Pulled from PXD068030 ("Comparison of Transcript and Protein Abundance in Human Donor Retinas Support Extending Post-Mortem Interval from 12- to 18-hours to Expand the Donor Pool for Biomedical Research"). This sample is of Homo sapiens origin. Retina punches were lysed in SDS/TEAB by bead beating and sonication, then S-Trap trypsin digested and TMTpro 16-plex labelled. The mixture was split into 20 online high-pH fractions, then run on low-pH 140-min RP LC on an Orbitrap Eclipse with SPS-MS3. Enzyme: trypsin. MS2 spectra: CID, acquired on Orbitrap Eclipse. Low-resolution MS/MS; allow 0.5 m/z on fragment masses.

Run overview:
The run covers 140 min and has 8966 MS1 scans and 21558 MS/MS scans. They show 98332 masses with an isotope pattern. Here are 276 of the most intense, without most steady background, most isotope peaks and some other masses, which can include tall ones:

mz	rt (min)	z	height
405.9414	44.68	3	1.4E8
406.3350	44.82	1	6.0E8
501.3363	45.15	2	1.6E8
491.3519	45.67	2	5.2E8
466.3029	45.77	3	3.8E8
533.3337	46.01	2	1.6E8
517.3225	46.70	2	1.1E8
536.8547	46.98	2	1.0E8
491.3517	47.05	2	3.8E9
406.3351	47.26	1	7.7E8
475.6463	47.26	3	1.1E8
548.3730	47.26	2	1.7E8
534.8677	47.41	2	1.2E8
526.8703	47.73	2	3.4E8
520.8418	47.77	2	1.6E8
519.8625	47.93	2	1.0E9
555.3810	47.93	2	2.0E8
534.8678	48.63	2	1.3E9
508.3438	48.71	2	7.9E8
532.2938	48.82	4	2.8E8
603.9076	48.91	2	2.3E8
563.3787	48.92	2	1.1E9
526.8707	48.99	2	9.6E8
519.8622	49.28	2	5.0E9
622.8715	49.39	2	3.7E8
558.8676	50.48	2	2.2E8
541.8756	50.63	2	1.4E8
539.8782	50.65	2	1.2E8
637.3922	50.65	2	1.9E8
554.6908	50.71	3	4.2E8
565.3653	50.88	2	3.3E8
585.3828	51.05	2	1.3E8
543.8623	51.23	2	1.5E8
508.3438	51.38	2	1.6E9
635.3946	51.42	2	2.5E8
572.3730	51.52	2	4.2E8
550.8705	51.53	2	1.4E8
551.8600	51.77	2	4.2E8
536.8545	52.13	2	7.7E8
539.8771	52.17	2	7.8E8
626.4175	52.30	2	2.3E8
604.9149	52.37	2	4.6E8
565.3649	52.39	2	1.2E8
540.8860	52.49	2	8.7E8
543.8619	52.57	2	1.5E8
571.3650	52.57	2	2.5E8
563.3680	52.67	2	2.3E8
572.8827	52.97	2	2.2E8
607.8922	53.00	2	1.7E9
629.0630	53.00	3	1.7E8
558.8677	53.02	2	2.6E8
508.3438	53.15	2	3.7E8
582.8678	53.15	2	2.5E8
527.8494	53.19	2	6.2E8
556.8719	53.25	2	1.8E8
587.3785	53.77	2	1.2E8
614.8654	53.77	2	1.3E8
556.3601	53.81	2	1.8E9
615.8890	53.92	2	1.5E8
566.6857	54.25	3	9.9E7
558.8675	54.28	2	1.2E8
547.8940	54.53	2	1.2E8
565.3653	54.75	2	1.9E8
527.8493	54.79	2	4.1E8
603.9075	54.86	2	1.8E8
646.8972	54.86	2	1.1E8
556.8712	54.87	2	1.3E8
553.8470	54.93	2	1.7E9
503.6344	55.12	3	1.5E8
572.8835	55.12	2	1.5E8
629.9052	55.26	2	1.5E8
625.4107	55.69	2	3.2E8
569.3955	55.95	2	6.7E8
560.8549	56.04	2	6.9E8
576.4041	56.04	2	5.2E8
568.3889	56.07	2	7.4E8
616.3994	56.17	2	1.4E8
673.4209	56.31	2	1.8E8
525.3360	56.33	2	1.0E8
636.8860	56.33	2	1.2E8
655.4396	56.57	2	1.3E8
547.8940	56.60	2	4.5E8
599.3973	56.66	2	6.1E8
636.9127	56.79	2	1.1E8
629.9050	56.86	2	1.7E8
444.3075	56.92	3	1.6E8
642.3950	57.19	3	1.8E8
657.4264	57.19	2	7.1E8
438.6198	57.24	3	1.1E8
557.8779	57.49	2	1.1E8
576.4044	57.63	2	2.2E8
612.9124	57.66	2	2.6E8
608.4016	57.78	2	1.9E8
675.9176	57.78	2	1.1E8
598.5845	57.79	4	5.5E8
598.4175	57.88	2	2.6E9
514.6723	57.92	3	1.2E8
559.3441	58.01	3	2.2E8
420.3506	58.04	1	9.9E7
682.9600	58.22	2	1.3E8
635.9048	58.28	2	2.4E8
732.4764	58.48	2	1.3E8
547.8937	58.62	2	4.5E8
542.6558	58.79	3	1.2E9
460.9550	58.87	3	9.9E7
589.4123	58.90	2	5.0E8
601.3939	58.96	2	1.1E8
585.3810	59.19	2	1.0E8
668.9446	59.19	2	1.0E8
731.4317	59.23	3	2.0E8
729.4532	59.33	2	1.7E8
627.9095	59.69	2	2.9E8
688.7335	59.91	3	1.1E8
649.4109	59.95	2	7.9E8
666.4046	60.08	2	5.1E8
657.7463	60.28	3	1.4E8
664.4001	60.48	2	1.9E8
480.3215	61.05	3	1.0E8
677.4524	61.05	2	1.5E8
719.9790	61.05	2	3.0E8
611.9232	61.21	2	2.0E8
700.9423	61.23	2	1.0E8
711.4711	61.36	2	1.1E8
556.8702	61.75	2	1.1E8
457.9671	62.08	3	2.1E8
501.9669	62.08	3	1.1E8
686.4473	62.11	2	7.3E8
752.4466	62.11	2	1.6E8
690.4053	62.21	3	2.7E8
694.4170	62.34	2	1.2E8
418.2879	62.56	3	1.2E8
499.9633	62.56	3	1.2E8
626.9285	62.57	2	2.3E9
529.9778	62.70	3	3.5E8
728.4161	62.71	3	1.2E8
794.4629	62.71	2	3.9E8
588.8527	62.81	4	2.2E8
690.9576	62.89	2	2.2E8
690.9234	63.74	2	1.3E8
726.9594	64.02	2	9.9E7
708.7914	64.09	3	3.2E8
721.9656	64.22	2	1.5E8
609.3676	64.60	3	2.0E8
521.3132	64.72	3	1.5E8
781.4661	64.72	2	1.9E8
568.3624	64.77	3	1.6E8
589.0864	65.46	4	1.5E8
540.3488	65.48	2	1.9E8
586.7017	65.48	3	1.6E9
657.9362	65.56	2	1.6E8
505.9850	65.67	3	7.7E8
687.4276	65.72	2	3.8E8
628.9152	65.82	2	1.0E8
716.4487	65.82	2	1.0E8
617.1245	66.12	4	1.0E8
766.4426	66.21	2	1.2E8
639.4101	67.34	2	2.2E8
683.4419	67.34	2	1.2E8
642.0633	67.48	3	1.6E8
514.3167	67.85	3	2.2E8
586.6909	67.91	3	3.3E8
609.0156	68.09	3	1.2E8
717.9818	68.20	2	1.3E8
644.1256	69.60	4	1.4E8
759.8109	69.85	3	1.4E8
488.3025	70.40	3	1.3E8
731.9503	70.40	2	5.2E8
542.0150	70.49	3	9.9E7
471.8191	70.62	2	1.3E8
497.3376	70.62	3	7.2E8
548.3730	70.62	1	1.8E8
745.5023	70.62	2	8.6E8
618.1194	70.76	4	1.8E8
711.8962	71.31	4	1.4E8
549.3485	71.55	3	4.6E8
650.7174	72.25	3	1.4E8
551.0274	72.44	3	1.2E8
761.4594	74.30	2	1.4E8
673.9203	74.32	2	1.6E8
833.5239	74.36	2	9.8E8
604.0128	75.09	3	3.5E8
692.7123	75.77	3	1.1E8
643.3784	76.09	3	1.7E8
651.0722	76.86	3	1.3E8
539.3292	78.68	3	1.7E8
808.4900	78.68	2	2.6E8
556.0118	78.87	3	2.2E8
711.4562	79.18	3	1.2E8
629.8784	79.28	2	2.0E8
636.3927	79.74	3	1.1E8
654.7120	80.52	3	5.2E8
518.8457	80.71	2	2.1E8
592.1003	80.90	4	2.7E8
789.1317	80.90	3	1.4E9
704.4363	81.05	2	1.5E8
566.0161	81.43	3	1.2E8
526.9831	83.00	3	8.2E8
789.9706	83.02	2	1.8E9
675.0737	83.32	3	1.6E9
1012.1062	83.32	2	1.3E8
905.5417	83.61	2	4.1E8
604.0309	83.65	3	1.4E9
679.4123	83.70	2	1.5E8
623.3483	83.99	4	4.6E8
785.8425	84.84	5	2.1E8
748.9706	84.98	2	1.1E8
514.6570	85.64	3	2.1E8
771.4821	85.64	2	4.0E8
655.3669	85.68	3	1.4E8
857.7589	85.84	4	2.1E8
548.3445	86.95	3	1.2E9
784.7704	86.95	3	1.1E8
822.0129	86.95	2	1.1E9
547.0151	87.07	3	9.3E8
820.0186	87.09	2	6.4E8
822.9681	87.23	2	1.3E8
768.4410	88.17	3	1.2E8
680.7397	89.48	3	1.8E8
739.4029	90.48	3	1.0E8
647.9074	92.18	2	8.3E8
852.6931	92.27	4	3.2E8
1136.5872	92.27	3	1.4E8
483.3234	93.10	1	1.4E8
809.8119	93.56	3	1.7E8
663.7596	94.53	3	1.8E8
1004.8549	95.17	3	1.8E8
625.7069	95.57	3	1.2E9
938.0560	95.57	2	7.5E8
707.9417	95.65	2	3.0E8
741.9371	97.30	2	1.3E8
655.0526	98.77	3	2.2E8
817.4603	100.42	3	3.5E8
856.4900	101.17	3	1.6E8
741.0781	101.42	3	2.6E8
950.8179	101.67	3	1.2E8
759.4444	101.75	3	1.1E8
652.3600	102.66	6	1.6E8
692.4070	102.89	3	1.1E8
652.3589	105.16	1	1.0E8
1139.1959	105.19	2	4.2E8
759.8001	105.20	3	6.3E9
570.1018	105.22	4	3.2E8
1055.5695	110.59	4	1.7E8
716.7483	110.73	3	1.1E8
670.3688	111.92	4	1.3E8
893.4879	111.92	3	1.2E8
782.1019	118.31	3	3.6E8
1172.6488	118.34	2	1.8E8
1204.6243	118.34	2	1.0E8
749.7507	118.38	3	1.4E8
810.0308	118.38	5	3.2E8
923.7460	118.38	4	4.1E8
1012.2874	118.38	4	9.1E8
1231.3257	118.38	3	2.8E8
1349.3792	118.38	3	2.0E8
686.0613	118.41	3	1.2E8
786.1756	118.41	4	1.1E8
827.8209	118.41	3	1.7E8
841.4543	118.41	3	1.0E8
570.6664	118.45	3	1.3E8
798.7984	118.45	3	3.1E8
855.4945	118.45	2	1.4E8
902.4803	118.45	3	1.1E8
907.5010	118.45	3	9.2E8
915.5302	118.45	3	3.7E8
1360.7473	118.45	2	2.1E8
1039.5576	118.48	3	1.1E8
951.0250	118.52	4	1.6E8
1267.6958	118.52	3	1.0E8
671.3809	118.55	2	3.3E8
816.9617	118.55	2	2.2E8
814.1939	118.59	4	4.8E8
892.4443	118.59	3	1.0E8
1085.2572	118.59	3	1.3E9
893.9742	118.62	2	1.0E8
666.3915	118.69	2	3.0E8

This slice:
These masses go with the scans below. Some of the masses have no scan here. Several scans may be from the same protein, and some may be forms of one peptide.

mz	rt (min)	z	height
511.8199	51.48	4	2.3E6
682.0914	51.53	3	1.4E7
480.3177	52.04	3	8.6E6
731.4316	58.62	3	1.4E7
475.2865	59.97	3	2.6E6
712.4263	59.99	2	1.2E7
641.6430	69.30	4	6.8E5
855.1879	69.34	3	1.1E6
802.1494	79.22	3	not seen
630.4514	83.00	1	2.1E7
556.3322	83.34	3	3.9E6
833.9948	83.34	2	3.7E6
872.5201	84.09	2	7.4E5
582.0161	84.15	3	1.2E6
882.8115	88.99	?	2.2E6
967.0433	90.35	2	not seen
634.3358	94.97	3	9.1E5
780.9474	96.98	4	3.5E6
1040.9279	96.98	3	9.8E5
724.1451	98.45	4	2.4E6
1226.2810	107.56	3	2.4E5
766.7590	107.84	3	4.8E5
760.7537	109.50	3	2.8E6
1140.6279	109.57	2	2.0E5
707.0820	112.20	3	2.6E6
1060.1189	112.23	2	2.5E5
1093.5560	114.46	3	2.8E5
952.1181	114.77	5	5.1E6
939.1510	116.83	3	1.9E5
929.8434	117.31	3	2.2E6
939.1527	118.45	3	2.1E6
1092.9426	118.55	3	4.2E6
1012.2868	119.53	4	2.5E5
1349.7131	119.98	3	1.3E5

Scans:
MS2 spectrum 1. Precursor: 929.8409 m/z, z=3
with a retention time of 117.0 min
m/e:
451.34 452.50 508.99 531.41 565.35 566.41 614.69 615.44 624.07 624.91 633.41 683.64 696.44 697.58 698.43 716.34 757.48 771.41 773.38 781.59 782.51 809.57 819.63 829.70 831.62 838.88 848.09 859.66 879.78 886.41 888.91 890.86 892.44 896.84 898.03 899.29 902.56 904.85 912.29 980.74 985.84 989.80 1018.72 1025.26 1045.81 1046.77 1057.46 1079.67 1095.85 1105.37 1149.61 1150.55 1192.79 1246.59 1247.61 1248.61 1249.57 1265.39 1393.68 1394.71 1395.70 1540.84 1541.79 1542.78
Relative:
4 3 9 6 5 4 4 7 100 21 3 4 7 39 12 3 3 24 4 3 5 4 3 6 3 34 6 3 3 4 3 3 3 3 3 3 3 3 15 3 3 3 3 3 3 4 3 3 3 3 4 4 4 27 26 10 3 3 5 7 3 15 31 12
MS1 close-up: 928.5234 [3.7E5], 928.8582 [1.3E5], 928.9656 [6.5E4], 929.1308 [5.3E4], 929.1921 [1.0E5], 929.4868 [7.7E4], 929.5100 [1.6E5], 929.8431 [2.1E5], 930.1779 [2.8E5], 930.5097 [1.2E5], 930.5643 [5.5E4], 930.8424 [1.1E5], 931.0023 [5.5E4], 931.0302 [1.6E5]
Possible sequences:
1. (tmtpro)-ILPQFLDDFFPPQ(deam)DIMNK(tmtpro), 60%
2. (tmtpro)-ILPQ(deam)FLDDFFPPQDIMNK(tmtpro), 30%
The doubt is over which residue is modified.
Source protein: Huntingtin (HTT, P42858)
Identified fragments under the best match:
  451.34 y1
  508.99 b6^2
  531.41 b2
  565.35 y2
  624.07 b8^2 or y8^2
  696.44 y3
  697.58 b9^2
  771.41 y10^2 or b10^2
  809.57 y4
  1150.55 y7
  1246.59 b8
  1247.61 y8
  1248.61 y8 isotope
  1393.68 b9
  1394.71 y9
  1395.70 y9 isotope
  1540.84 b10
  1541.79 y10
  1542.78 y10 isotope

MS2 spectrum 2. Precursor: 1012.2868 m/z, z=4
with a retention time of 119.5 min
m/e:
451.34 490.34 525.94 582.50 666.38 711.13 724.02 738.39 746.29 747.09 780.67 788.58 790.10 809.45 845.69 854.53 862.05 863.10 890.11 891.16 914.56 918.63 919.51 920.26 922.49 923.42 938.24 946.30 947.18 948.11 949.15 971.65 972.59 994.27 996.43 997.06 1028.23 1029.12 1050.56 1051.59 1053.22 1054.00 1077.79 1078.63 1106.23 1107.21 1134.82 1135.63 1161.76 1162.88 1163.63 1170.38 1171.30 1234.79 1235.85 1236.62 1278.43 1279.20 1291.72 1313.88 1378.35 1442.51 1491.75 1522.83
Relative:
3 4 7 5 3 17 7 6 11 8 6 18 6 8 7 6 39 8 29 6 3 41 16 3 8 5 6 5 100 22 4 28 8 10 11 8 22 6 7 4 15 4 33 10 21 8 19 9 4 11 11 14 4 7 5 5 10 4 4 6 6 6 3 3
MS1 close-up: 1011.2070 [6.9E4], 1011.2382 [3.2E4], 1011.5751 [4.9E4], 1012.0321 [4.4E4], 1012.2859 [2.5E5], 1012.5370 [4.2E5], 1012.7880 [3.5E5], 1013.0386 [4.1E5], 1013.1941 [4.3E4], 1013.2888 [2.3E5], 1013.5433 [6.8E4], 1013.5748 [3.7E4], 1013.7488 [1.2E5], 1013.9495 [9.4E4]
Possible sequences:
1. (tmtpro)-FQSAAIGALQEASEAYLVGLFEDTNLC(cam)AIHAK(tmtpro), 99%
Source protein: Histone H3.3 (H3-3A, P84243)
Identified fragments:
  451.34 y1
  666.38 y9^2
  711.13 b11^2
  724.02 y10^2
  738.39 b4
  788.58 y11^2
  809.45 b5
  862.05 y12^2
  890.11 b15^2
  918.63 y13^2
  922.49 b6
  923.42 b6 isotope
  947.18 y14^2
  971.65 b16^2
  996.43 y15^2
  1028.23 b17^2
  1050.56 b8
  1051.59 b8 isotope
  1053.22 y16^2
  1077.79 b18^2
  1106.23 b19^2
  1134.82 y17^2
  1162.88 b20^2
  1170.38 y18^2
  1234.79 y19^2
  1278.43 y20^2
  1291.72 b10
  1378.35 y22^2
  1442.51 y23^2
  1491.75 b12

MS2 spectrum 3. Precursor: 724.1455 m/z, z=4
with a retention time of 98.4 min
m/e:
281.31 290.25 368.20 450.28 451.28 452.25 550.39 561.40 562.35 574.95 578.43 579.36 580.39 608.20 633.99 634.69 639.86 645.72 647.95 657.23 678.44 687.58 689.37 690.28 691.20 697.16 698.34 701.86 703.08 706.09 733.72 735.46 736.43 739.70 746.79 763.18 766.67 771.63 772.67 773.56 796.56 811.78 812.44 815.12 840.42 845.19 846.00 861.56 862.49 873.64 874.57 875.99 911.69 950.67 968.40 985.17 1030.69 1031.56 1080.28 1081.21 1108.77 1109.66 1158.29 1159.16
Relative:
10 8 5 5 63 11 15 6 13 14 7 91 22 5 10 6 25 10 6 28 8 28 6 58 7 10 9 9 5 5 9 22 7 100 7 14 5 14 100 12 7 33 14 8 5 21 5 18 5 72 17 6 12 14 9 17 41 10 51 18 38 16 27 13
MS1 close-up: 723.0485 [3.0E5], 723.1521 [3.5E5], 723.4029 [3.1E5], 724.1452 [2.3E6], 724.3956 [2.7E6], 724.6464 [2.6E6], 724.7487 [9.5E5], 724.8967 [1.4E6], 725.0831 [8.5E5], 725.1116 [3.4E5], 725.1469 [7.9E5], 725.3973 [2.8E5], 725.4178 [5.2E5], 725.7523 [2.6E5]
Possible sequences:
1. (tmtpro)-ILSVLGEC(cam)LDHFGPGC(cam)VGVQK(tmtpro), 90%
Source protein: Poly(A) RNA polymerase, mitochondrial (MTPAP, Q9NVV4)
Identified fragments:
  290.25 y2^2
  368.20 y4^2
  451.28 y1
  452.25 y1 isotope
  561.40 y2-H2O
  562.35 y2-NH3
  574.95 y8^2
  579.36 y2
  580.39 y2 isotope
  678.44 y3
  735.46 y4
  736.43 y4 isotope
  771.63 b11^2
  845.19 b12^2
  873.64 b13^2
  950.67 b15^2
  1030.69 b16^2
  1080.28 b17^2
  1108.77 b18^2
  1158.29 b19^2

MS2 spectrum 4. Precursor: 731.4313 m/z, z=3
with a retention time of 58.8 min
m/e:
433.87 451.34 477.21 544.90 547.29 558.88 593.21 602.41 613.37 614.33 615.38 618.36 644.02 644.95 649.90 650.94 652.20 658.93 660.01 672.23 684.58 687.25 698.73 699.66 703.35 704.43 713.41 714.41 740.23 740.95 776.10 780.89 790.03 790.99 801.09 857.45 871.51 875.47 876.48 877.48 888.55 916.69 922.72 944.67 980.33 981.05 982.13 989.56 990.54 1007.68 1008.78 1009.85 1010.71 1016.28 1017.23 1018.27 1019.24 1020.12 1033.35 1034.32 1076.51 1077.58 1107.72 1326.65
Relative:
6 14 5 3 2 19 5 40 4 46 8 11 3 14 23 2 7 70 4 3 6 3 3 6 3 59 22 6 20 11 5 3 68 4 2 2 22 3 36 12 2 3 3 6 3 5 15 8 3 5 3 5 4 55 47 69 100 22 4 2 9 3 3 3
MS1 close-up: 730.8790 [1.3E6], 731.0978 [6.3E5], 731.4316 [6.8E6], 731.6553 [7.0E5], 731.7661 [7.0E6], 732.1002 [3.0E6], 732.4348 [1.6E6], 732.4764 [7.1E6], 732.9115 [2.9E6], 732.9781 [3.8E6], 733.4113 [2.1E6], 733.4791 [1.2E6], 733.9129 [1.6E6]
Possible sequences:
1. (tmtpro)-K(tmtpro)ESYSIYVYK(tmtpro), 99%
Source protein: Histone H2B type 1-J (H2BC11, P06899) (or a close relative)
Identified fragments:
  433.87 b2^2
  451.34 y1
  477.21 b3^2
  558.88 b4^2
  602.41 b5^2
  614.33 y2
  615.38 y2 isotope
  649.90 b6-H2O^2
  658.93 b6^2
  713.41 y3
  714.41 y3 isotope
  740.23 b7^2
  790.03 b8^2
  871.51 b9^2
  876.48 y4
  877.48 y4 isotope
  989.56 y5
  990.54 y5 isotope
  1076.51 y6
  1077.58 y6 isotope
  1326.65 y8

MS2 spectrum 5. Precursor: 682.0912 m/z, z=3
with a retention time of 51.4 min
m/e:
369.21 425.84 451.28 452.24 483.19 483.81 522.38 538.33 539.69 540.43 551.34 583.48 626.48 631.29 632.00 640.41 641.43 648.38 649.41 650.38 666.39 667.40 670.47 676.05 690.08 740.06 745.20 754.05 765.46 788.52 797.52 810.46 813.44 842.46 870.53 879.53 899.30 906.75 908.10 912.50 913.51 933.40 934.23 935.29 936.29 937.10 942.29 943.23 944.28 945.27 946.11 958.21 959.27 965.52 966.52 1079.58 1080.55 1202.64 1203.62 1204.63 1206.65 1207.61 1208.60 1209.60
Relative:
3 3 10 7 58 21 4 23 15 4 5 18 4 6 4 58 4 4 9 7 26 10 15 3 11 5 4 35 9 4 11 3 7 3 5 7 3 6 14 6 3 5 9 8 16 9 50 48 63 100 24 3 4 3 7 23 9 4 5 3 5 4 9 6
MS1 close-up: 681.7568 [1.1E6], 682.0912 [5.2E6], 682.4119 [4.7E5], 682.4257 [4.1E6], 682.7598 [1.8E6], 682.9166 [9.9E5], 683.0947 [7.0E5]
Possible sequences:
1. (tmtpro)-K(tmtpro)LDLSNVQSK(tmtpro), 99%
Source protein: Microtubule-associated protein tau (MAPT, P10636)
Identified fragments:
  369.21 b1^2
  425.84 b2^2
  451.28 y1
  483.81 y6^2
  538.33 y2
  583.48 b5^2
  640.41 b6^2
  648.38 y3-H2O
  649.41 y3-NH3
  666.39 y3
  667.40 y3 isotope
  690.08 b7^2
  754.05 b8^2
  765.46 y4
  797.52 b9^2
  879.53 y5
  965.52 b3
  966.52 y6
  1079.58 y7
  1080.55 y7 isotope

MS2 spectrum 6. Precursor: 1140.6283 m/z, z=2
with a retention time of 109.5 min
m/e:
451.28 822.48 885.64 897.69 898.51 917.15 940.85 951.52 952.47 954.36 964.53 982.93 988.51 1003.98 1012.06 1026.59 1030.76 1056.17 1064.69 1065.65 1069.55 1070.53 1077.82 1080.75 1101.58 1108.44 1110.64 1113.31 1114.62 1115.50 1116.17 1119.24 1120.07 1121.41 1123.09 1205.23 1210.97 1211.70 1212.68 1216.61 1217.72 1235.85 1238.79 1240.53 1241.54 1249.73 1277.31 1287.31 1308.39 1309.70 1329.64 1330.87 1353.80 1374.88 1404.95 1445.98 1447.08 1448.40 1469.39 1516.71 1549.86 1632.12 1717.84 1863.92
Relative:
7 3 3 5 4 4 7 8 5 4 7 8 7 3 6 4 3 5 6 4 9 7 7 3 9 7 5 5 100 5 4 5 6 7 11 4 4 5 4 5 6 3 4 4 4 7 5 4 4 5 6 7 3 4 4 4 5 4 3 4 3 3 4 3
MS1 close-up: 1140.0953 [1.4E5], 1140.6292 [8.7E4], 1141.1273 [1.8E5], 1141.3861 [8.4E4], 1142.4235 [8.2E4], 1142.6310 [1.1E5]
Possible sequences:
1. (tmtpro)-LLSFADLFSC(cam)EELK(tmtpro), 90%
Source protein: Kelch repeat and BTB domain-containing protein 2 (KBTBD2, Q8IY47)
Identified fragments:
  451.28 y1
  822.48 y4
  951.52 b6
  952.47 b6 isotope
  964.53 y5-H2O
  1064.69 b7
  1065.65 b7 isotope
  1069.55 y6
  1070.53 y6 isotope
  1211.70 b8
  1212.68 b8 isotope
  1216.61 y7
  1329.64 y8

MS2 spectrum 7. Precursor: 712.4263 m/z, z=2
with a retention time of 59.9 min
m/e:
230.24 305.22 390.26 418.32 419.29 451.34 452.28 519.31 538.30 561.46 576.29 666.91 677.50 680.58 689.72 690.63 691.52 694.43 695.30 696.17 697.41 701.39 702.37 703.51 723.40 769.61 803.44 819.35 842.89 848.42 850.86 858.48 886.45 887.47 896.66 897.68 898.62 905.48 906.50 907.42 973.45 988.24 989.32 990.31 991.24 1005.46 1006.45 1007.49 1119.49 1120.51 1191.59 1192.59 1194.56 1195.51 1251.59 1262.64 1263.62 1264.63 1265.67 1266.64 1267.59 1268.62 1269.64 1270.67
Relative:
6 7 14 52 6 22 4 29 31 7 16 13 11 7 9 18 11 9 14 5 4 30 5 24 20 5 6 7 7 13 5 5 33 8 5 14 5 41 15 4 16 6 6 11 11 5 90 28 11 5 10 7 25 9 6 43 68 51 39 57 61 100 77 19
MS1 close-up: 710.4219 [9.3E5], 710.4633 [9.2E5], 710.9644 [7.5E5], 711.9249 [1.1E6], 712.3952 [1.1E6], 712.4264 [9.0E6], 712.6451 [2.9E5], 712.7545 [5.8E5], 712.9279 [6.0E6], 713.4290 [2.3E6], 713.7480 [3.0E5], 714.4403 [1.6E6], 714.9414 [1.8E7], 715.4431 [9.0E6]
Possible sequences:
1. (tmtpro)-LTGFYSK(tmtpro), 99%
Source protein: NADH-ubiquinone oxidoreductase chain 5 (MT-ND5, P03915)
Identified fragments:
  390.26 a1
  418.32 b1
  419.29 b1 isotope
  451.34 y1
  452.28 y1 isotope
  519.31 b2
  538.30 y2
  576.29 b3
  701.39 y3
  702.37 y3 isotope
  703.51 p-H2O^2
  723.40 b4
  848.42 y4
  858.48 a5
  886.45 b5
  905.48 y5
  906.50 y5 isotope
  973.45 b6
  1006.45 y6
  1007.49 y6 isotope

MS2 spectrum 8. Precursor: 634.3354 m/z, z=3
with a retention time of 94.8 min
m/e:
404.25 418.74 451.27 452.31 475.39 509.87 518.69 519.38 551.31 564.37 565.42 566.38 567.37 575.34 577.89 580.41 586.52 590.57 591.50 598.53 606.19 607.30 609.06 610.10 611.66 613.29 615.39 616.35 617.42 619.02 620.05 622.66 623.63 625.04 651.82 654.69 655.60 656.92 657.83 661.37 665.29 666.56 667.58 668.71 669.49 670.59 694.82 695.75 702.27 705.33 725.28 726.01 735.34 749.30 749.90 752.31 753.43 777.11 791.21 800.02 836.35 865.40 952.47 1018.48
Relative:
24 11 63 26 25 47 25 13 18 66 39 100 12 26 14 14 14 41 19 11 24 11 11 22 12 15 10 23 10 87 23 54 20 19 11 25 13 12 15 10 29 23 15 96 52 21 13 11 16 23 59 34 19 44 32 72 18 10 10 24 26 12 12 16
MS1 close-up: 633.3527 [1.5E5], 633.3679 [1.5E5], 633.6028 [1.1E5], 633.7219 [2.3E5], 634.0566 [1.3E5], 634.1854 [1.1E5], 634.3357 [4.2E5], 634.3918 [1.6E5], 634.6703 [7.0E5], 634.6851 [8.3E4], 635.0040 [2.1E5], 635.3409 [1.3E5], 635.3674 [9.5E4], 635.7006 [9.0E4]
Possible sequences:
1. (tmtpro)-DWVMLSLSNFTQR, 90%
Source protein: Huntingtin (HTT, P42858)
Identified fragments:
  404.25 y3
  509.87 b6-H2O^2
  518.69 b6^2
  551.31 y4
  566.38 b7-H2O^2
  575.34 b7^2
  606.19 b2
  607.30 b2 isotope
  619.02 b8^2
  665.29 y5
  705.33 b3
  749.30 b10^2
  752.31 y6
  753.43 y6 isotope
  800.02 b11^2
  836.35 b4
  865.40 y7
  952.47 y8
  1018.48 b6-H2O

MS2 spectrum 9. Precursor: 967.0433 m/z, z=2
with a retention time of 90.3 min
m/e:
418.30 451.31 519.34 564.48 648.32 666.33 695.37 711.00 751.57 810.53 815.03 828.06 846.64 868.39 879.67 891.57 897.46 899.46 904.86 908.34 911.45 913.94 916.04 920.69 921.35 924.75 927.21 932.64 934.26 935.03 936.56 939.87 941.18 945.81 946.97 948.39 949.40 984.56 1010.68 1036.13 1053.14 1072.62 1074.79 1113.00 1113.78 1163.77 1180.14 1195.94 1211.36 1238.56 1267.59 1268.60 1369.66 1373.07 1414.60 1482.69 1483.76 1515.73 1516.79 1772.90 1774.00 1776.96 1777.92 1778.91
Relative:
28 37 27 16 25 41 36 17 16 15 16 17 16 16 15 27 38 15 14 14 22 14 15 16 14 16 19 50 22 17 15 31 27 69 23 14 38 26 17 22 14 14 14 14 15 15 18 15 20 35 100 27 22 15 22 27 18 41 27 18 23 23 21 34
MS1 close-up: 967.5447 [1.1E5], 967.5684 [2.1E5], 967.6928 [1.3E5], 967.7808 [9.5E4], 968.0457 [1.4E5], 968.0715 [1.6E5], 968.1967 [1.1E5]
Possible sequences:
1. (tmtpro)-ITFPC(cam)ISDMIK(tmtpro), 99%
Source protein: Tyrosine-protein kinase Lyn (LYN, P07948)
Identified fragments:
  418.30 b1
  451.31 y1
  519.34 b2
  564.48 y2
  648.32 b3-H2O
  666.33 b3
  695.37 y3
  810.53 y4
  897.46 y5
  1010.68 y6
  1238.56 b8
  1267.59 y8
  1268.60 y8 isotope
  1369.66 b9
  1414.60 y9
  1482.69 b10
  1483.76 b10 isotope
  1515.73 y10
  1516.79 y10 isotope

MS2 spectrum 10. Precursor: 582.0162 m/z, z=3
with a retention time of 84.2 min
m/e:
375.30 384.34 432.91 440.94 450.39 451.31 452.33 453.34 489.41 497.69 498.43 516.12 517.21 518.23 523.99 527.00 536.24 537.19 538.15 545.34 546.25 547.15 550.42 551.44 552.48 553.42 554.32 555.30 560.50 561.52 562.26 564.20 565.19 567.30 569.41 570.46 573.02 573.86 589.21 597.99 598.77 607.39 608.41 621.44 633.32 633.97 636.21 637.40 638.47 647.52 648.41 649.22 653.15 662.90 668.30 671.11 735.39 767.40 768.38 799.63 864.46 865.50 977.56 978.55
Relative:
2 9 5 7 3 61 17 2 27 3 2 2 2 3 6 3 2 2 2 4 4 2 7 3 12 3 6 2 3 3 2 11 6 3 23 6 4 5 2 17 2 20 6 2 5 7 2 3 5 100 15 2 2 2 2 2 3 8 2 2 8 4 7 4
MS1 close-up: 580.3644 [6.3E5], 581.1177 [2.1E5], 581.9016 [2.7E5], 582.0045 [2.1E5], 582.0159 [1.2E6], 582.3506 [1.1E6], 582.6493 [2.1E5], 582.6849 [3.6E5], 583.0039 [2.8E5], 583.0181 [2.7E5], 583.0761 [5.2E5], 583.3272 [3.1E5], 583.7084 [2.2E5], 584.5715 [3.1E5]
Possible sequences:
1. (tmtpro)-FGLLEIC(cam)GVK(tmtpro), 99%
Source protein: Prostaglandin reductase 1 (PTGR1, Q14914)
Identified fragments:
  384.34 y4^2
  440.94 y5^2
  451.31 y1
  489.41 b6^2
  550.42 y2
  551.44 y2 isotope
  569.41 b7^2
  597.99 b8^2
  607.39 y3
  608.41 y3 isotope
  647.52 b9^2
  735.39 b4
  767.40 y4
  768.38 y4 isotope
  864.46 b5
  865.50 b5 isotope
  977.56 b6
  978.55 b6 isotope

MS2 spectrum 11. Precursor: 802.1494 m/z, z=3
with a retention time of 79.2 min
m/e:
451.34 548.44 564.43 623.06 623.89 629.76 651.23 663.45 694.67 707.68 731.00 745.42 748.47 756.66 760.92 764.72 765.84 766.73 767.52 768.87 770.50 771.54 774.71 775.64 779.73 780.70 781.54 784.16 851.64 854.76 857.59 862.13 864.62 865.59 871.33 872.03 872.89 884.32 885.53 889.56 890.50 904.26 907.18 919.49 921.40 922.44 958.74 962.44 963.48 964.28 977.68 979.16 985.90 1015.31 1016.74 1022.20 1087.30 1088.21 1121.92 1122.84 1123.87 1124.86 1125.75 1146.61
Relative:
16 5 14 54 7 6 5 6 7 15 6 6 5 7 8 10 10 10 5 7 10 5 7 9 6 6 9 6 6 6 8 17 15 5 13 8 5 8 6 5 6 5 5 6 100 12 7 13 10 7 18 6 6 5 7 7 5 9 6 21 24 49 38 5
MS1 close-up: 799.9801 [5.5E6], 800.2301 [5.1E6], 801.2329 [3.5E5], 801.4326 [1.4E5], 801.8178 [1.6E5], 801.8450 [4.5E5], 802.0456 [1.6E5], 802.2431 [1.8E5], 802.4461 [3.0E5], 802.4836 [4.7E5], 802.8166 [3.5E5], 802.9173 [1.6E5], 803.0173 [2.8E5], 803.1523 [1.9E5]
Possible sequences:
1. (tmtpro)-ESYSIYVYK(tmtpro)VLK(tmtpro), 99%
Source protein: Histone H2B type 1-J (H2BC11, P06899) (or a close relative)
Identified fragments:
  451.34 y1
  564.43 y2
  663.45 y3
  871.33 b9^2
  884.32 b5
  921.40 b10^2
  1146.61 b7

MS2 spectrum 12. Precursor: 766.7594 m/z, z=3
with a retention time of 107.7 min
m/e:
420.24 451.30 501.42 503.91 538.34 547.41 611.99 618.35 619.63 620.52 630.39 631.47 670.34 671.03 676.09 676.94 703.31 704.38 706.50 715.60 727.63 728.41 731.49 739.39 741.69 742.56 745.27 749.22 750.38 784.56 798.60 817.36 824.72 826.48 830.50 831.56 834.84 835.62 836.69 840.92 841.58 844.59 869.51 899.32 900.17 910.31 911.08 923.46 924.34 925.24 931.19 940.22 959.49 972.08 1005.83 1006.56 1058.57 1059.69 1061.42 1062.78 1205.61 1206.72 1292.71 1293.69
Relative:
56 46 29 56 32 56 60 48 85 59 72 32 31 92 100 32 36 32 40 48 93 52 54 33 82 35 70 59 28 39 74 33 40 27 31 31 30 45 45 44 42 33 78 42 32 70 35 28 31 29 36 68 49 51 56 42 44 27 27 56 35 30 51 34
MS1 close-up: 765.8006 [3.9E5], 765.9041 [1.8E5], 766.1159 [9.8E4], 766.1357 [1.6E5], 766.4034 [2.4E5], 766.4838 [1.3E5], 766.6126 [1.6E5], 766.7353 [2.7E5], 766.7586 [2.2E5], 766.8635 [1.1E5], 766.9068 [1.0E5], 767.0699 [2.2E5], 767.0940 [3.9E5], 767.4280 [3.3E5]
Possible sequences:
1. (tmtpro)-DPIPAAHSFVDLLLC(cam)VAR, 99%
Source protein: Integrator complex assembly factor BRAT1 (BRAT1, Q6PJG6)
Identified fragments:
  420.24 b1
  501.42 y13^3
  503.91 b7^2
  547.41 b8^2
  618.35 y5
  630.39 b3
  631.47 b3 isotope
  670.34 b10^2
  715.60 y12^2
  731.49 y6
  784.56 b12^2
  834.84 y15^2
  840.92 b13^2
  844.59 y7
  869.51 b6
  940.22 y17^2
  959.49 y8
  1006.56 b7
  1058.57 y9
  1059.69 y9 isotope
  1062.78 b17^2
  1205.61 y10
  1206.72 y10 isotope
  1292.71 y11
  1293.69 y11 isotope

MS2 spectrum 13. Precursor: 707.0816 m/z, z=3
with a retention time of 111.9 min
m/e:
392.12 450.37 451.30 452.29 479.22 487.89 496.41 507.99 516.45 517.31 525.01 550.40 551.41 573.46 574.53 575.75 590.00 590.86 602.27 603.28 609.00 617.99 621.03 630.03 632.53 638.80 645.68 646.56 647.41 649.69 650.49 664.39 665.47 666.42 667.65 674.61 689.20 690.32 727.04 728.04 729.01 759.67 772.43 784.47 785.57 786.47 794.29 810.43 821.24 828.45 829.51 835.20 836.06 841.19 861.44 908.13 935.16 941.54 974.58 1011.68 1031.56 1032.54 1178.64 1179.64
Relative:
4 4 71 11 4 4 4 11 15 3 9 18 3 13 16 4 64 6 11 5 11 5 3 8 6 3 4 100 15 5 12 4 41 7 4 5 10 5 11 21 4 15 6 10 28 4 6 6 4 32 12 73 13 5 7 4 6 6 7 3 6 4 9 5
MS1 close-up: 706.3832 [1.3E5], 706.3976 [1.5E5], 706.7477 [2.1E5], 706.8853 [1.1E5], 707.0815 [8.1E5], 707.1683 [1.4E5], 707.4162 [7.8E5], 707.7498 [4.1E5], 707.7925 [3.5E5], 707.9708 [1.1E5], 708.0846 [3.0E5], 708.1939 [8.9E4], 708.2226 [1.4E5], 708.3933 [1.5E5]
Possible sequences:
1. (tmtpro)-ELSNILGFIYDVK(tmtpro), 99%
Source protein: Glutamate receptor ionotropic, kainate 1 (GRIK1, P39086)
Identified fragments:
  451.30 y1
  452.29 y1 isotope
  487.89 b6^2
  516.45 b7^2
  550.40 y2
  551.41 y2 isotope
  573.46 y7^2
  590.00 b8^2
  630.03 y8^2
  646.56 b9^2
  665.47 y3
  666.42 y3 isotope
  728.04 b10^2
  785.57 b11^2
  810.43 y4-H2O
  828.45 y4
  829.51 y4 isotope
  835.20 b12^2
  861.44 b5
  941.54 y5
  974.58 b6
  1031.56 b7
  1032.54 b7 isotope
  1178.64 b8
  1179.64 b8 isotope

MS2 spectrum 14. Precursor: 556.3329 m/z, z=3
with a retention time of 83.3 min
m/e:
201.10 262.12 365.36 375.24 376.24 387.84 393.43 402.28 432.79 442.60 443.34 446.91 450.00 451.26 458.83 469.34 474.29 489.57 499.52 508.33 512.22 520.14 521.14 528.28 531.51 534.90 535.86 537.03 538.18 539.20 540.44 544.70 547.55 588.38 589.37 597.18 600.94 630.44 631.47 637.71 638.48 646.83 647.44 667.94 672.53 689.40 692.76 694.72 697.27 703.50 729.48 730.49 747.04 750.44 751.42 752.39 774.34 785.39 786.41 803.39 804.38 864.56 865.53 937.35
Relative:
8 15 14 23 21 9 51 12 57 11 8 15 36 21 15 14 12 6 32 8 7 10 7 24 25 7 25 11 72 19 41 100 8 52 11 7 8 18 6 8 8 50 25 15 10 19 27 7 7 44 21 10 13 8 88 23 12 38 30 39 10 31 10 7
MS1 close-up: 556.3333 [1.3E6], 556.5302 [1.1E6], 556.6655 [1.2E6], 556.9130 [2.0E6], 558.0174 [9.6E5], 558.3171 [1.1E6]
Possible sequences:
1. (tmtpro)-ILGYLNTNVLSR, 99%
Source protein: Sodium-dependent neutral amino acid transporter SLC6A17 (SLC6A17, Q9H1V8)
Identified fragments:
  262.12 y2
  375.24 y3
  402.28 y7^2
  458.83 y8^2
  474.29 y4
  540.44 y9^2 or b7^2
  588.38 y5 or b3
  646.83 b9^2
  689.40 y6
  703.50 b10^2
  747.04 b11^2
  751.42 b4
  752.39 b4 isotope
  803.39 y7
  804.38 y7 isotope
  864.56 b5
  865.53 b5 isotope

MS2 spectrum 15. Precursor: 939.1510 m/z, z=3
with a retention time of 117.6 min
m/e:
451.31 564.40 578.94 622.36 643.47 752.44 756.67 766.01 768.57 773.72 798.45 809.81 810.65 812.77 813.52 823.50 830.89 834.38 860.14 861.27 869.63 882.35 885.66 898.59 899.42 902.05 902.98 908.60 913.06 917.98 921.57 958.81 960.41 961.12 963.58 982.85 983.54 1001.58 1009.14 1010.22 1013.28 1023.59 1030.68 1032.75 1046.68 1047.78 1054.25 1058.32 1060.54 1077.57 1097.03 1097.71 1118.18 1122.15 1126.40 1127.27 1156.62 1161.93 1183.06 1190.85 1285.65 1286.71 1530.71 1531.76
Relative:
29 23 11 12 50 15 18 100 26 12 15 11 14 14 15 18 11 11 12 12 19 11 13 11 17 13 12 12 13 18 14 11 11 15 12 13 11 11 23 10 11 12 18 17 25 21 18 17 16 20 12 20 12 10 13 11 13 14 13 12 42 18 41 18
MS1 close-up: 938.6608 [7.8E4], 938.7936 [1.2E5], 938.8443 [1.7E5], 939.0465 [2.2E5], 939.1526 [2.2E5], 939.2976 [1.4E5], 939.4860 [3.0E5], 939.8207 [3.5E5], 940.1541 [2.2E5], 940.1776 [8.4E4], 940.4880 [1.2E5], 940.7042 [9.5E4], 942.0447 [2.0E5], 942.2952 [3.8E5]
Possible sequences:
1. (tmtpro)-EYIIEGFENMPAAFM(ox)GMLK(tmtpro), 80%
2. (tmtpro)-EYIIEGFENMPAAFMGM(ox)LK(tmtpro), 15%
The doubt is over which residue is modified.
Source protein: Prostaglandin reductase 1 (PTGR1, Q14914)
Identified fragments under the best match:
  451.31 y1
  564.40 y2
  643.47 y9^2
  752.44 y4
  766.01 y11^2 or b10^2
  823.50 b4
  830.89 y12^2
  885.66 b13^2
  899.42 y5
  1023.59 b15-H2O^2
  1032.75 b15^2
  1046.68 y6
  1126.40 b17^2
  1156.62 b7
  1285.65 y9 or b8
  1530.71 y11 or b10

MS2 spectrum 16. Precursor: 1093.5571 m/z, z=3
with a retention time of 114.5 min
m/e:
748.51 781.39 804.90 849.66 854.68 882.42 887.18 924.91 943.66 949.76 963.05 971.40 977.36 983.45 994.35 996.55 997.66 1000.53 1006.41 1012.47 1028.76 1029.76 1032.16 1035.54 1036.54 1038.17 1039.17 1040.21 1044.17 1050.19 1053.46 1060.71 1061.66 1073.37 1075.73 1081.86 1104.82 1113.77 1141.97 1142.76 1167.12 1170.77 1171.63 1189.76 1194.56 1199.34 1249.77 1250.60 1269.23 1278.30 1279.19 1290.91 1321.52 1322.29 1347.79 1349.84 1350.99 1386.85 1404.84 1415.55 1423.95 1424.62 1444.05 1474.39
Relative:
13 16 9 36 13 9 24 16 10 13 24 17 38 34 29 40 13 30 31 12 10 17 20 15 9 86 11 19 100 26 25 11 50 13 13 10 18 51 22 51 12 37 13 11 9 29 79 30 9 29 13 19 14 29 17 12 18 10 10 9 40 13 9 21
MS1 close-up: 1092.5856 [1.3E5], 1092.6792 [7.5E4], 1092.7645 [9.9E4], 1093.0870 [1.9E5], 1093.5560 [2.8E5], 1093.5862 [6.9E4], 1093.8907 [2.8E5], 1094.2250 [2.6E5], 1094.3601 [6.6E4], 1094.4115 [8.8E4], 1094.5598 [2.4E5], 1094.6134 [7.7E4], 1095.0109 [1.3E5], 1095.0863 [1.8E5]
Possible sequences:
1. (tmtpro)-LADQC(cam)TGLQGFLVFHSFGGGTGSGFTSLL, 99%
Source protein: Tubulin alpha-1B chain (TUBA1B, P68363) (or a close relative)
Identified fragments:
  781.39 y8
  882.42 y9
  996.55 y11 or b15^2
  1040.21 b16^2
  1053.46 y12
  1113.77 b17^2
  1141.97 b18^2
  1170.77 b19^2
  1199.34 b20^2
  1249.77 b21^2
  1278.30 b22^2
  1321.52 b23^2
  1423.95 b25^2
  1424.62 y15
  1474.39 b26^2

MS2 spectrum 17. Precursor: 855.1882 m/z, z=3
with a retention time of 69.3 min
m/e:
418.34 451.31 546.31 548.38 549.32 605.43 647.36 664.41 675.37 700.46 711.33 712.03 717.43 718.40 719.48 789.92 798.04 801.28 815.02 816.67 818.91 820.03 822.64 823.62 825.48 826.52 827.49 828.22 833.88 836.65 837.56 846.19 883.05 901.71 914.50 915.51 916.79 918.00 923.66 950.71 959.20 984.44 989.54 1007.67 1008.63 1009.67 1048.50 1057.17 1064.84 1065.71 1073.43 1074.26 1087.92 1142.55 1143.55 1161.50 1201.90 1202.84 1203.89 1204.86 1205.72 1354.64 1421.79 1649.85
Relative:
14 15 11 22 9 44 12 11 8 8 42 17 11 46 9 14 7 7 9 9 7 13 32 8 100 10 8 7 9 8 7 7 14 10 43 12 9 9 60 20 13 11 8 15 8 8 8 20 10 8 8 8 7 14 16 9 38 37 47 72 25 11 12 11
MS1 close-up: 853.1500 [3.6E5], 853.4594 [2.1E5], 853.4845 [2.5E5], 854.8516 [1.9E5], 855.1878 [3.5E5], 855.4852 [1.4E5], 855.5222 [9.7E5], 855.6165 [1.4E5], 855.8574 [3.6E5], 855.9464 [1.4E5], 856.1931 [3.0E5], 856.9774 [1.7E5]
Possible sequences:
1. (tmtpro)-LQTAPVPMPDLK(tmtpro)NVK(tmtpro), 99%
Source protein: Microtubule-associated protein tau (MAPT, P10636)
Identified fragments:
  418.34 b1
  451.31 y1
  546.31 b2
  605.43 y5^2
  647.36 b3
  664.41 y3
  700.46 b4-H2O
  711.33 y7^2
  718.40 b4
  719.48 b4 isotope
  816.67 y9-H2O^2
  825.48 y9^2
  914.50 b6
  915.51 b6 isotope
  923.66 y11^2
  950.71 b12^2
  959.20 y12^2
  1007.67 b13^2
  1009.67 y13^2
  1057.17 b14^2
  1073.43 y14^2
  1142.55 b8
  1354.64 b10
  1421.79 y7
  1649.85 y9

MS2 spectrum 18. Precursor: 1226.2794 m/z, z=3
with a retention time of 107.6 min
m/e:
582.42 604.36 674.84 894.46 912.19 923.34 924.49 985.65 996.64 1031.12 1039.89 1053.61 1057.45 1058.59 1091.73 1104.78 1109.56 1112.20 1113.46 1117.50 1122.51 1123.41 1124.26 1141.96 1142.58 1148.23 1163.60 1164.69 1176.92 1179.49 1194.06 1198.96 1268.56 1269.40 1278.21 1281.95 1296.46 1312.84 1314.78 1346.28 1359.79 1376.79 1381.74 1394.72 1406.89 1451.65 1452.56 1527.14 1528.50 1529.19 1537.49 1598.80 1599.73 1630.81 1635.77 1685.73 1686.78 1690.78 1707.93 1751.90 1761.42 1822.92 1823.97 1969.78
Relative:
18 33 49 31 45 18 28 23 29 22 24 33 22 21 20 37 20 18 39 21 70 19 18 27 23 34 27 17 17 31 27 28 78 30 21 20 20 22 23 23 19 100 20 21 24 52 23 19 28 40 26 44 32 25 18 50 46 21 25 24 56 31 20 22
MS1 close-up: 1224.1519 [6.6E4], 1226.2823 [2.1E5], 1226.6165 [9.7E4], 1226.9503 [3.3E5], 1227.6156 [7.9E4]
Against scan 16, this peptide measures about 398.17 Da heavier. Shared peaks include that scan's b16^2, b17^2, b18^2, b20^2 and b22^2. Moved by the same mass: that scan's y8 to 1179.49 (y11 here), y12 to 1451.65 (y15 here), y15 to 1822.92 (y18 here).
Possible sequences:
1. (tmtpro)-LADQC(cam)TGLQGFLVFHSFGGGTGS(-h2o)GFTSLLMER, 60%
2. (tmtpro)-LADQC(cam)TGLQGFLVFHSFGGGTGSGFTSLLME(-h2o)R, 10%
3. (tmtpro)-LADQC(cam)TGLQGFLVFHSFGGGTGSGFTS(-h2o)LLMER, 10%
4. other, 20%
The doubt is over which residue is modified.
Source protein: Tubulin alpha-1B chain (TUBA1B, P68363) (or a close relative)
Identified fragments under the best match:
  582.42 b8^2
  604.36 b3
  912.19 y18^2
  985.65 y19^2
  996.64 y8 or b15^2
  1031.12 b16-H2O^2
  1039.89 b16^2
  1053.61 y9
  1091.73 y21^2
  1104.78 b17-H2O^2
  1113.46 b17^2
  1122.51 y10
  1123.41 y10 isotope
  1141.96 b18^2
  1163.60 b8
  1164.69 b8 isotope
  1179.49 y11
  1194.06 y23^2
  1198.96 b20^2
  1278.21 b22^2
  1312.84 b23^2
  1394.72 y14
  1451.65 y15
  1452.56 y15 isotope
  1537.49 y29^2
  1598.80 y16
  1599.73 y16 isotope
  1685.73 y17
  1686.78 y17 isotope
  1690.78 b13-NH3
  1707.93 b13
  1751.90 b31^2
  1822.92 y18
  1823.97 y18 isotope
  1969.78 y19

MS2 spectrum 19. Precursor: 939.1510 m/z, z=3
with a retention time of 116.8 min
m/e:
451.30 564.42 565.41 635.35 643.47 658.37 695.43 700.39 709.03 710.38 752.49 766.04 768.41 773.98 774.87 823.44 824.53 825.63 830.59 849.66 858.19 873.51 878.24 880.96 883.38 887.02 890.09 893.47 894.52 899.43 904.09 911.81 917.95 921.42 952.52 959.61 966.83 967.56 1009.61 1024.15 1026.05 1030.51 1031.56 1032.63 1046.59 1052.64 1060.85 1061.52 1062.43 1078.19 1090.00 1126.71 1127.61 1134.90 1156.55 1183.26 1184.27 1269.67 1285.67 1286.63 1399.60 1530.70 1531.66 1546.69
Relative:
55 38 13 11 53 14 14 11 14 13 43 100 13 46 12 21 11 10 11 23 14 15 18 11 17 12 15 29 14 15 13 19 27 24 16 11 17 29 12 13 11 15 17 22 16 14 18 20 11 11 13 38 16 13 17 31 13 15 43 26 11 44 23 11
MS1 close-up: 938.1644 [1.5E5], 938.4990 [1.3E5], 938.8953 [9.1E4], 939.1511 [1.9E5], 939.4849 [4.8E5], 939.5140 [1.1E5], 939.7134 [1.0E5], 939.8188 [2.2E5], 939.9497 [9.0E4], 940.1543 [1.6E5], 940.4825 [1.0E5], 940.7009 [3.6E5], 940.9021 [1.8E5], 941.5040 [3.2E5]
Possible sequences:
1. (tmtpro)-EYIIEGFENM(ox)PAAFMGMLK(tmtpro), 99%
Source protein: Prostaglandin reductase 1 (PTGR1, Q14914)
Identified fragments:
  451.30 y1
  564.42 y2
  565.41 y2 isotope
  635.35 y9^2
  643.47 b8^2
  695.43 y3
  709.03 y10^2
  710.38 b3
  752.49 y4
  766.04 y11^2
  773.98 b10^2
  823.44 b4
  824.53 b4 isotope
  830.59 y12^2
  858.19 b12^2
  883.38 y5
  893.47 b13^2
  904.09 y13^2
  952.52 b5
  1009.61 b6
  1030.51 y6
  1032.63 b15^2
  1126.71 b17^2
  1156.55 b7
  1183.26 b18^2
  1269.67 y9
  1285.67 b8
  1286.63 b8 isotope
  1399.60 b9
  1530.70 y11
  1531.66 y11 isotope
  1546.69 b10

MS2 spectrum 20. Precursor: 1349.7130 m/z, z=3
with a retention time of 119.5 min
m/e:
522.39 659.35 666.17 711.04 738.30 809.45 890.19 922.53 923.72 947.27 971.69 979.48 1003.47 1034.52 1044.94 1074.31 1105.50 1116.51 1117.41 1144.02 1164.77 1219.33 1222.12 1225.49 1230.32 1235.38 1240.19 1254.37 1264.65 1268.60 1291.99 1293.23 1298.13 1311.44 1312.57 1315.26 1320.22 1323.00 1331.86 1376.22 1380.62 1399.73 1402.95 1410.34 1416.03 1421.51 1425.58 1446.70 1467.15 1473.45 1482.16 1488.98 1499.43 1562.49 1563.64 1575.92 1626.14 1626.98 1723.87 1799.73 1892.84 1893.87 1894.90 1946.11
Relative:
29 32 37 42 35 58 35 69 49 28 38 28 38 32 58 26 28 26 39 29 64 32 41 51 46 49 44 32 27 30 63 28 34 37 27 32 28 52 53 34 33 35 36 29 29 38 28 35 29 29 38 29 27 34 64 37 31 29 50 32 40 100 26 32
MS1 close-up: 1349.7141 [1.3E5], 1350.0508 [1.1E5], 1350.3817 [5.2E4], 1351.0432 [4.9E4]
Possible sequences:
1. (tmtpro)-FQSAAIGALQEASEAYLVGLFEDTNLC(cam)AIHAK(tmtpro) selected as M+1, 90%
Source protein: Histone H3.3 (H3-3A, P84243)
Identified fragments:
  522.39 y2
  659.35 y3
  738.30 b4
  809.45 b5
  922.53 b6
  923.72 b6 isotope
  947.27 y14^2
  971.69 b16^2
  979.48 b7
  1003.47 y6
  1116.51 y7
  1331.86 y9
  1399.73 b24-H2O^2
  1446.70 y10
  1575.92 y11
  1892.84 y14

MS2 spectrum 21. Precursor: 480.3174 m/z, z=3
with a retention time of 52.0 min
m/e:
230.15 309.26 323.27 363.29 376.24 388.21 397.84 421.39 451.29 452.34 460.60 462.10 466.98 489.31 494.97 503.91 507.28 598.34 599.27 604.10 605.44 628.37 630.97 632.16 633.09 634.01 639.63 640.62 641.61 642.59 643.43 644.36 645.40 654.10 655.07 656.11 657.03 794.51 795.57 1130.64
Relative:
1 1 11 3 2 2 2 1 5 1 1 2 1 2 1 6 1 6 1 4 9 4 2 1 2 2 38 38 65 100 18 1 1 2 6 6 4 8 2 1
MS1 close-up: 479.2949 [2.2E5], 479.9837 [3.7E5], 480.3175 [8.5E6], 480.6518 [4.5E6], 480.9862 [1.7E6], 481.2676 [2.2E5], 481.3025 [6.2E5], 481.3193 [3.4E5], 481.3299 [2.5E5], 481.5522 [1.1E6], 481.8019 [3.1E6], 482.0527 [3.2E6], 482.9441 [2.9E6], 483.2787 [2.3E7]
Possible sequences:
1. (tmtpro)-ALRPVFK(tmtpro), 90%
Source protein: Guanine nucleotide-binding protein subunit beta-5 (GNB5, O14775)
Identified fragments:
  323.27 b3^2
  376.24 b1
  397.84 y4^2
  451.29 y1
  452.34 y1 isotope
  489.31 b2
  598.34 y2
  599.27 y2 isotope
  628.37 b3-NH3
  645.40 b3
  794.51 y4
  795.57 y4 isotope

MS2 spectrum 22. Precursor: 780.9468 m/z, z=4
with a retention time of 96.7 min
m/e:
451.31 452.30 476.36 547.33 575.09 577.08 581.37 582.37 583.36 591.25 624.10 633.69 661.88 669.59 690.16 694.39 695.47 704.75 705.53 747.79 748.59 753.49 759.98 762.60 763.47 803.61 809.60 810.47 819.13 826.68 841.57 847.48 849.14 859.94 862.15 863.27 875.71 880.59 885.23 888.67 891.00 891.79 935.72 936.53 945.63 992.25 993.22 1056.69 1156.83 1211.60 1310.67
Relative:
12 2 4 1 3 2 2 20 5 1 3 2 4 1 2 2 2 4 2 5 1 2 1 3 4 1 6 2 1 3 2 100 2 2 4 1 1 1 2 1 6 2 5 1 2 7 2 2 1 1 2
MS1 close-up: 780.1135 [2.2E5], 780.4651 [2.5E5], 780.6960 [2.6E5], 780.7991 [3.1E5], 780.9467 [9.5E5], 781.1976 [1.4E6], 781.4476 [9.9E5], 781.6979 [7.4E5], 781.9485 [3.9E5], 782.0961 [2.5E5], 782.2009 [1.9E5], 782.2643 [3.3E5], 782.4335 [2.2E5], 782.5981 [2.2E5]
Possible sequences:
1. (tmtpro)-TLK(tmtpro)PGTMSVQAFLEEANLMK(tmtpro), 99%
Source protein: Tyrosine-protein kinase Lyn (LYN, P07948)
Identified fragments:
  451.31 y1
  452.30 y1 isotope
  476.36 b3^2
  582.37 y2
  583.36 y2 isotope
  762.60 b9^2
  809.60 y4
  810.47 y4 isotope
  826.68 b10^2
  847.48 b18^3
  862.15 b11^2
  935.72 b12^2
  992.25 b13^2
  1056.69 b14^2

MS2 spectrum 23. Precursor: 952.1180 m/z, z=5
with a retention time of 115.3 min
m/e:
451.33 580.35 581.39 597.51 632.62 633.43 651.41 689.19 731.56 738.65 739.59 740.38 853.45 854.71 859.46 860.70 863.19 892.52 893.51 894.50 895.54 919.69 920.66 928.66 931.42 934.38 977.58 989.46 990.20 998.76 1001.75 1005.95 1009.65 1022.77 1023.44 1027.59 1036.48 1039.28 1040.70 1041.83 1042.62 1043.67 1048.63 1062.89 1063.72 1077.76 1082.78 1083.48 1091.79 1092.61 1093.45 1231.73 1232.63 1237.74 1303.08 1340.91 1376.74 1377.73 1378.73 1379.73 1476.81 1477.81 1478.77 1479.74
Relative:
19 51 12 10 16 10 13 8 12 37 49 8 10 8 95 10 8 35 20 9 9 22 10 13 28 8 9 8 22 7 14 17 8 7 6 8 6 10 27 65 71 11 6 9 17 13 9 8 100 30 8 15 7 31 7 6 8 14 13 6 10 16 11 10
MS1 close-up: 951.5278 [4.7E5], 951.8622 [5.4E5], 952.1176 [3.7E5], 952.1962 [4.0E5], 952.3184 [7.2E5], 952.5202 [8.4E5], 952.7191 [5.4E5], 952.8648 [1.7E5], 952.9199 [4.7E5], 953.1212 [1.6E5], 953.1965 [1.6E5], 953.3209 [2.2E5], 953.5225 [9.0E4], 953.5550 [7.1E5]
Possible sequences:
1. (tmtpro)-FDGALNVDLTEFQTN(deam)LVPYPRIHFPLATYAPVISAEK(tmtpro), 25%
2. (tmtpro)-FDGALN(deam)VDLTEFQTNLVPYPRIHFPLATYAPVISAEK(tmtpro), 10%
3. (tmtpro)-FDGALNVDLTEFQ(deam)TNLVPYPRIHFPLATYAPVISAEK(tmtpro), 10%
4. other, 55%
The doubt is over which residue is modified.
Source protein: Tubulin alpha-1B chain (TUBA1B, P68363) (or a close relative), if the peptide is right
Identified fragments under the best match:
  451.33 y1
  580.35 y2
  581.39 y2 isotope
  651.41 y3
  738.65 y4
  1001.75 y24^3
  1042.62 b16^2
  1237.74 b30^3

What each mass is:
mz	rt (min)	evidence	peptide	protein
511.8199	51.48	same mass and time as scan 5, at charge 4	(tmtpro)-K(tmtpro)LDLSNVQSK(tmtpro)	MAPT
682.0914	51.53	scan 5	(tmtpro)-K(tmtpro)LDLSNVQSK(tmtpro)	MAPT
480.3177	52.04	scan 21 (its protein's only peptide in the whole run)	(tmtpro)-ALRPVFK(tmtpro)	GNB5 (rests on one peptide)
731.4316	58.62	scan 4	(tmtpro)-K(tmtpro)ESYSIYVYK(tmtpro)	H2BC11 (or a close relative)
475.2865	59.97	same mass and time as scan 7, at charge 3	(tmtpro)-LTGFYSK(tmtpro)	MT-ND5
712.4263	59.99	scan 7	(tmtpro)-LTGFYSK(tmtpro)	MT-ND5
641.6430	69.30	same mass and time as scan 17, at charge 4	(tmtpro)-LQTAPVPMPDLK(tmtpro)NVK(tmtpro)	MAPT
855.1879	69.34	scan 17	(tmtpro)-LQTAPVPMPDLK(tmtpro)NVK(tmtpro)	MAPT
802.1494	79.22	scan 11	(tmtpro)-ESYSIYVYK(tmtpro)VLK(tmtpro)	H2BC11 (or a close relative)
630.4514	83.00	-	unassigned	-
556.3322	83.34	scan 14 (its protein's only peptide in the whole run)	(tmtpro)-ILGYLNTNVLSR	SLC6A17 (rests on one peptide)
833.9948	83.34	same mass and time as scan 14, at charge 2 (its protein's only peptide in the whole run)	(tmtpro)-ILGYLNTNVLSR	SLC6A17 (rests on one peptide)
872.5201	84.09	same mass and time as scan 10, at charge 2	(tmtpro)-FGLLEIC(cam)GVK(tmtpro)	PTGR1
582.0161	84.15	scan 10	(tmtpro)-FGLLEIC(cam)GVK(tmtpro)	PTGR1
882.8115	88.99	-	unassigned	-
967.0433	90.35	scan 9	(tmtpro)-ITFPC(cam)ISDMIK(tmtpro)	LYN
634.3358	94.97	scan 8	(tmtpro)-DWVMLSLSNFTQR	HTT
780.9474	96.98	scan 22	(tmtpro)-TLK(tmtpro)PGTMSVQAFLEEANLMK(tmtpro)	LYN
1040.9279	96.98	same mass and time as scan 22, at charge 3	(tmtpro)-TLK(tmtpro)PGTMSVQAFLEEANLMK(tmtpro)	LYN
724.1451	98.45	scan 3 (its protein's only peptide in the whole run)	(tmtpro)-ILSVLGEC(cam)LDHFGPGC(cam)VGVQK(tmtpro)	MTPAP (rests on one peptide)
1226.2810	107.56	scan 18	(tmtpro)-LADQC(cam)TGLQGFLVFHSFGGGTGS(-h2o)GFTSLLMER (site uncertain)	TUBA1B (or a close relative)
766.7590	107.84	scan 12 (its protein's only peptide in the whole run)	(tmtpro)-DPIPAAHSFVDLLLC(cam)VAR	BRAT1 (rests on one peptide)
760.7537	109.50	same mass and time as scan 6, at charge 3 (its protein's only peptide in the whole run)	(tmtpro)-LLSFADLFSC(cam)EELK(tmtpro)	KBTBD2 (rests on one peptide)
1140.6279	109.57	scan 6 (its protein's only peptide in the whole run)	(tmtpro)-LLSFADLFSC(cam)EELK(tmtpro)	KBTBD2 (rests on one peptide)
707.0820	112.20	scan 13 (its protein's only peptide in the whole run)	(tmtpro)-ELSNILGFIYDVK(tmtpro)	GRIK1 (rests on one peptide)
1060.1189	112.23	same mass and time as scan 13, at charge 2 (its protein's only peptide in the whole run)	(tmtpro)-ELSNILGFIYDVK(tmtpro)	GRIK1 (rests on one peptide)
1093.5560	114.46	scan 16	(tmtpro)-LADQC(cam)TGLQGFLVFHSFGGGTGSGFTSLL	TUBA1B (or a close relative)
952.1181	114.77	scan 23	(tmtpro)-FDGALNVDLTEFQTN(deam)LVPYPRIHFPLATYAPVISAEK(tmtpro) (only a guess)	TUBA1B (or a close relative), if the peptide is right
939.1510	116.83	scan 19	(tmtpro)-EYIIEGFENM(ox)PAAFMGMLK(tmtpro)	PTGR1
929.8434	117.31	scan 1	(tmtpro)-ILPQFLDDFFPPQ(deam)DIMNK(tmtpro) (site uncertain)	HTT
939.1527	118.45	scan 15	(tmtpro)-EYIIEGFENMPAAFM(ox)GMLK(tmtpro) (site uncertain)	PTGR1
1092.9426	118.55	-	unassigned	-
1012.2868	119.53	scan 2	(tmtpro)-FQSAAIGALQEASEAYLVGLFEDTNLC(cam)AIHAK(tmtpro)	H3-3A
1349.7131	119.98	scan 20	(tmtpro)-FQSAAIGALQEASEAYLVGLFEDTNLC(cam)AIHAK(tmtpro) selected as M+1	H3-3A

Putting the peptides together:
- Scans 1 and 8: 2 peptides of Huntingtin (HTT, P42858). These scans cover residues 2979-2996 and 3034-3046 of its 3142 residues.
- Scans 4 and 11: 2 peptides of Histone H2B type 1-J (H2BC11, P06899). These scans cover residues 35-47 of its 126 residues. Each could also come from a close relative.
- Scans 5 and 17: 2 peptides of Microtubule-associated protein tau (MAPT, P10636). These scans cover residues 560-574 and 598-607 of its 758 residues.
- Scans 9 and 22: 2 peptides of Tyrosine-protein kinase Lyn (LYN, P07948). These scans cover residues 199-209 and 276-295 of its 512 residues.
- Scans 10, 15 and 19: 2 peptides of Prostaglandin reductase 1 (PTGR1, Q14914). These scans cover residues 131-140 and 300-318 of its 329 residues.
- Scans 16 and 18: 2 peptides of Tubulin alpha-1B chain (TUBA1B, P68363). These scans cover residues 125-156 of its 451 residues. Each could also come from a close relative. Scan 23 may belong here too.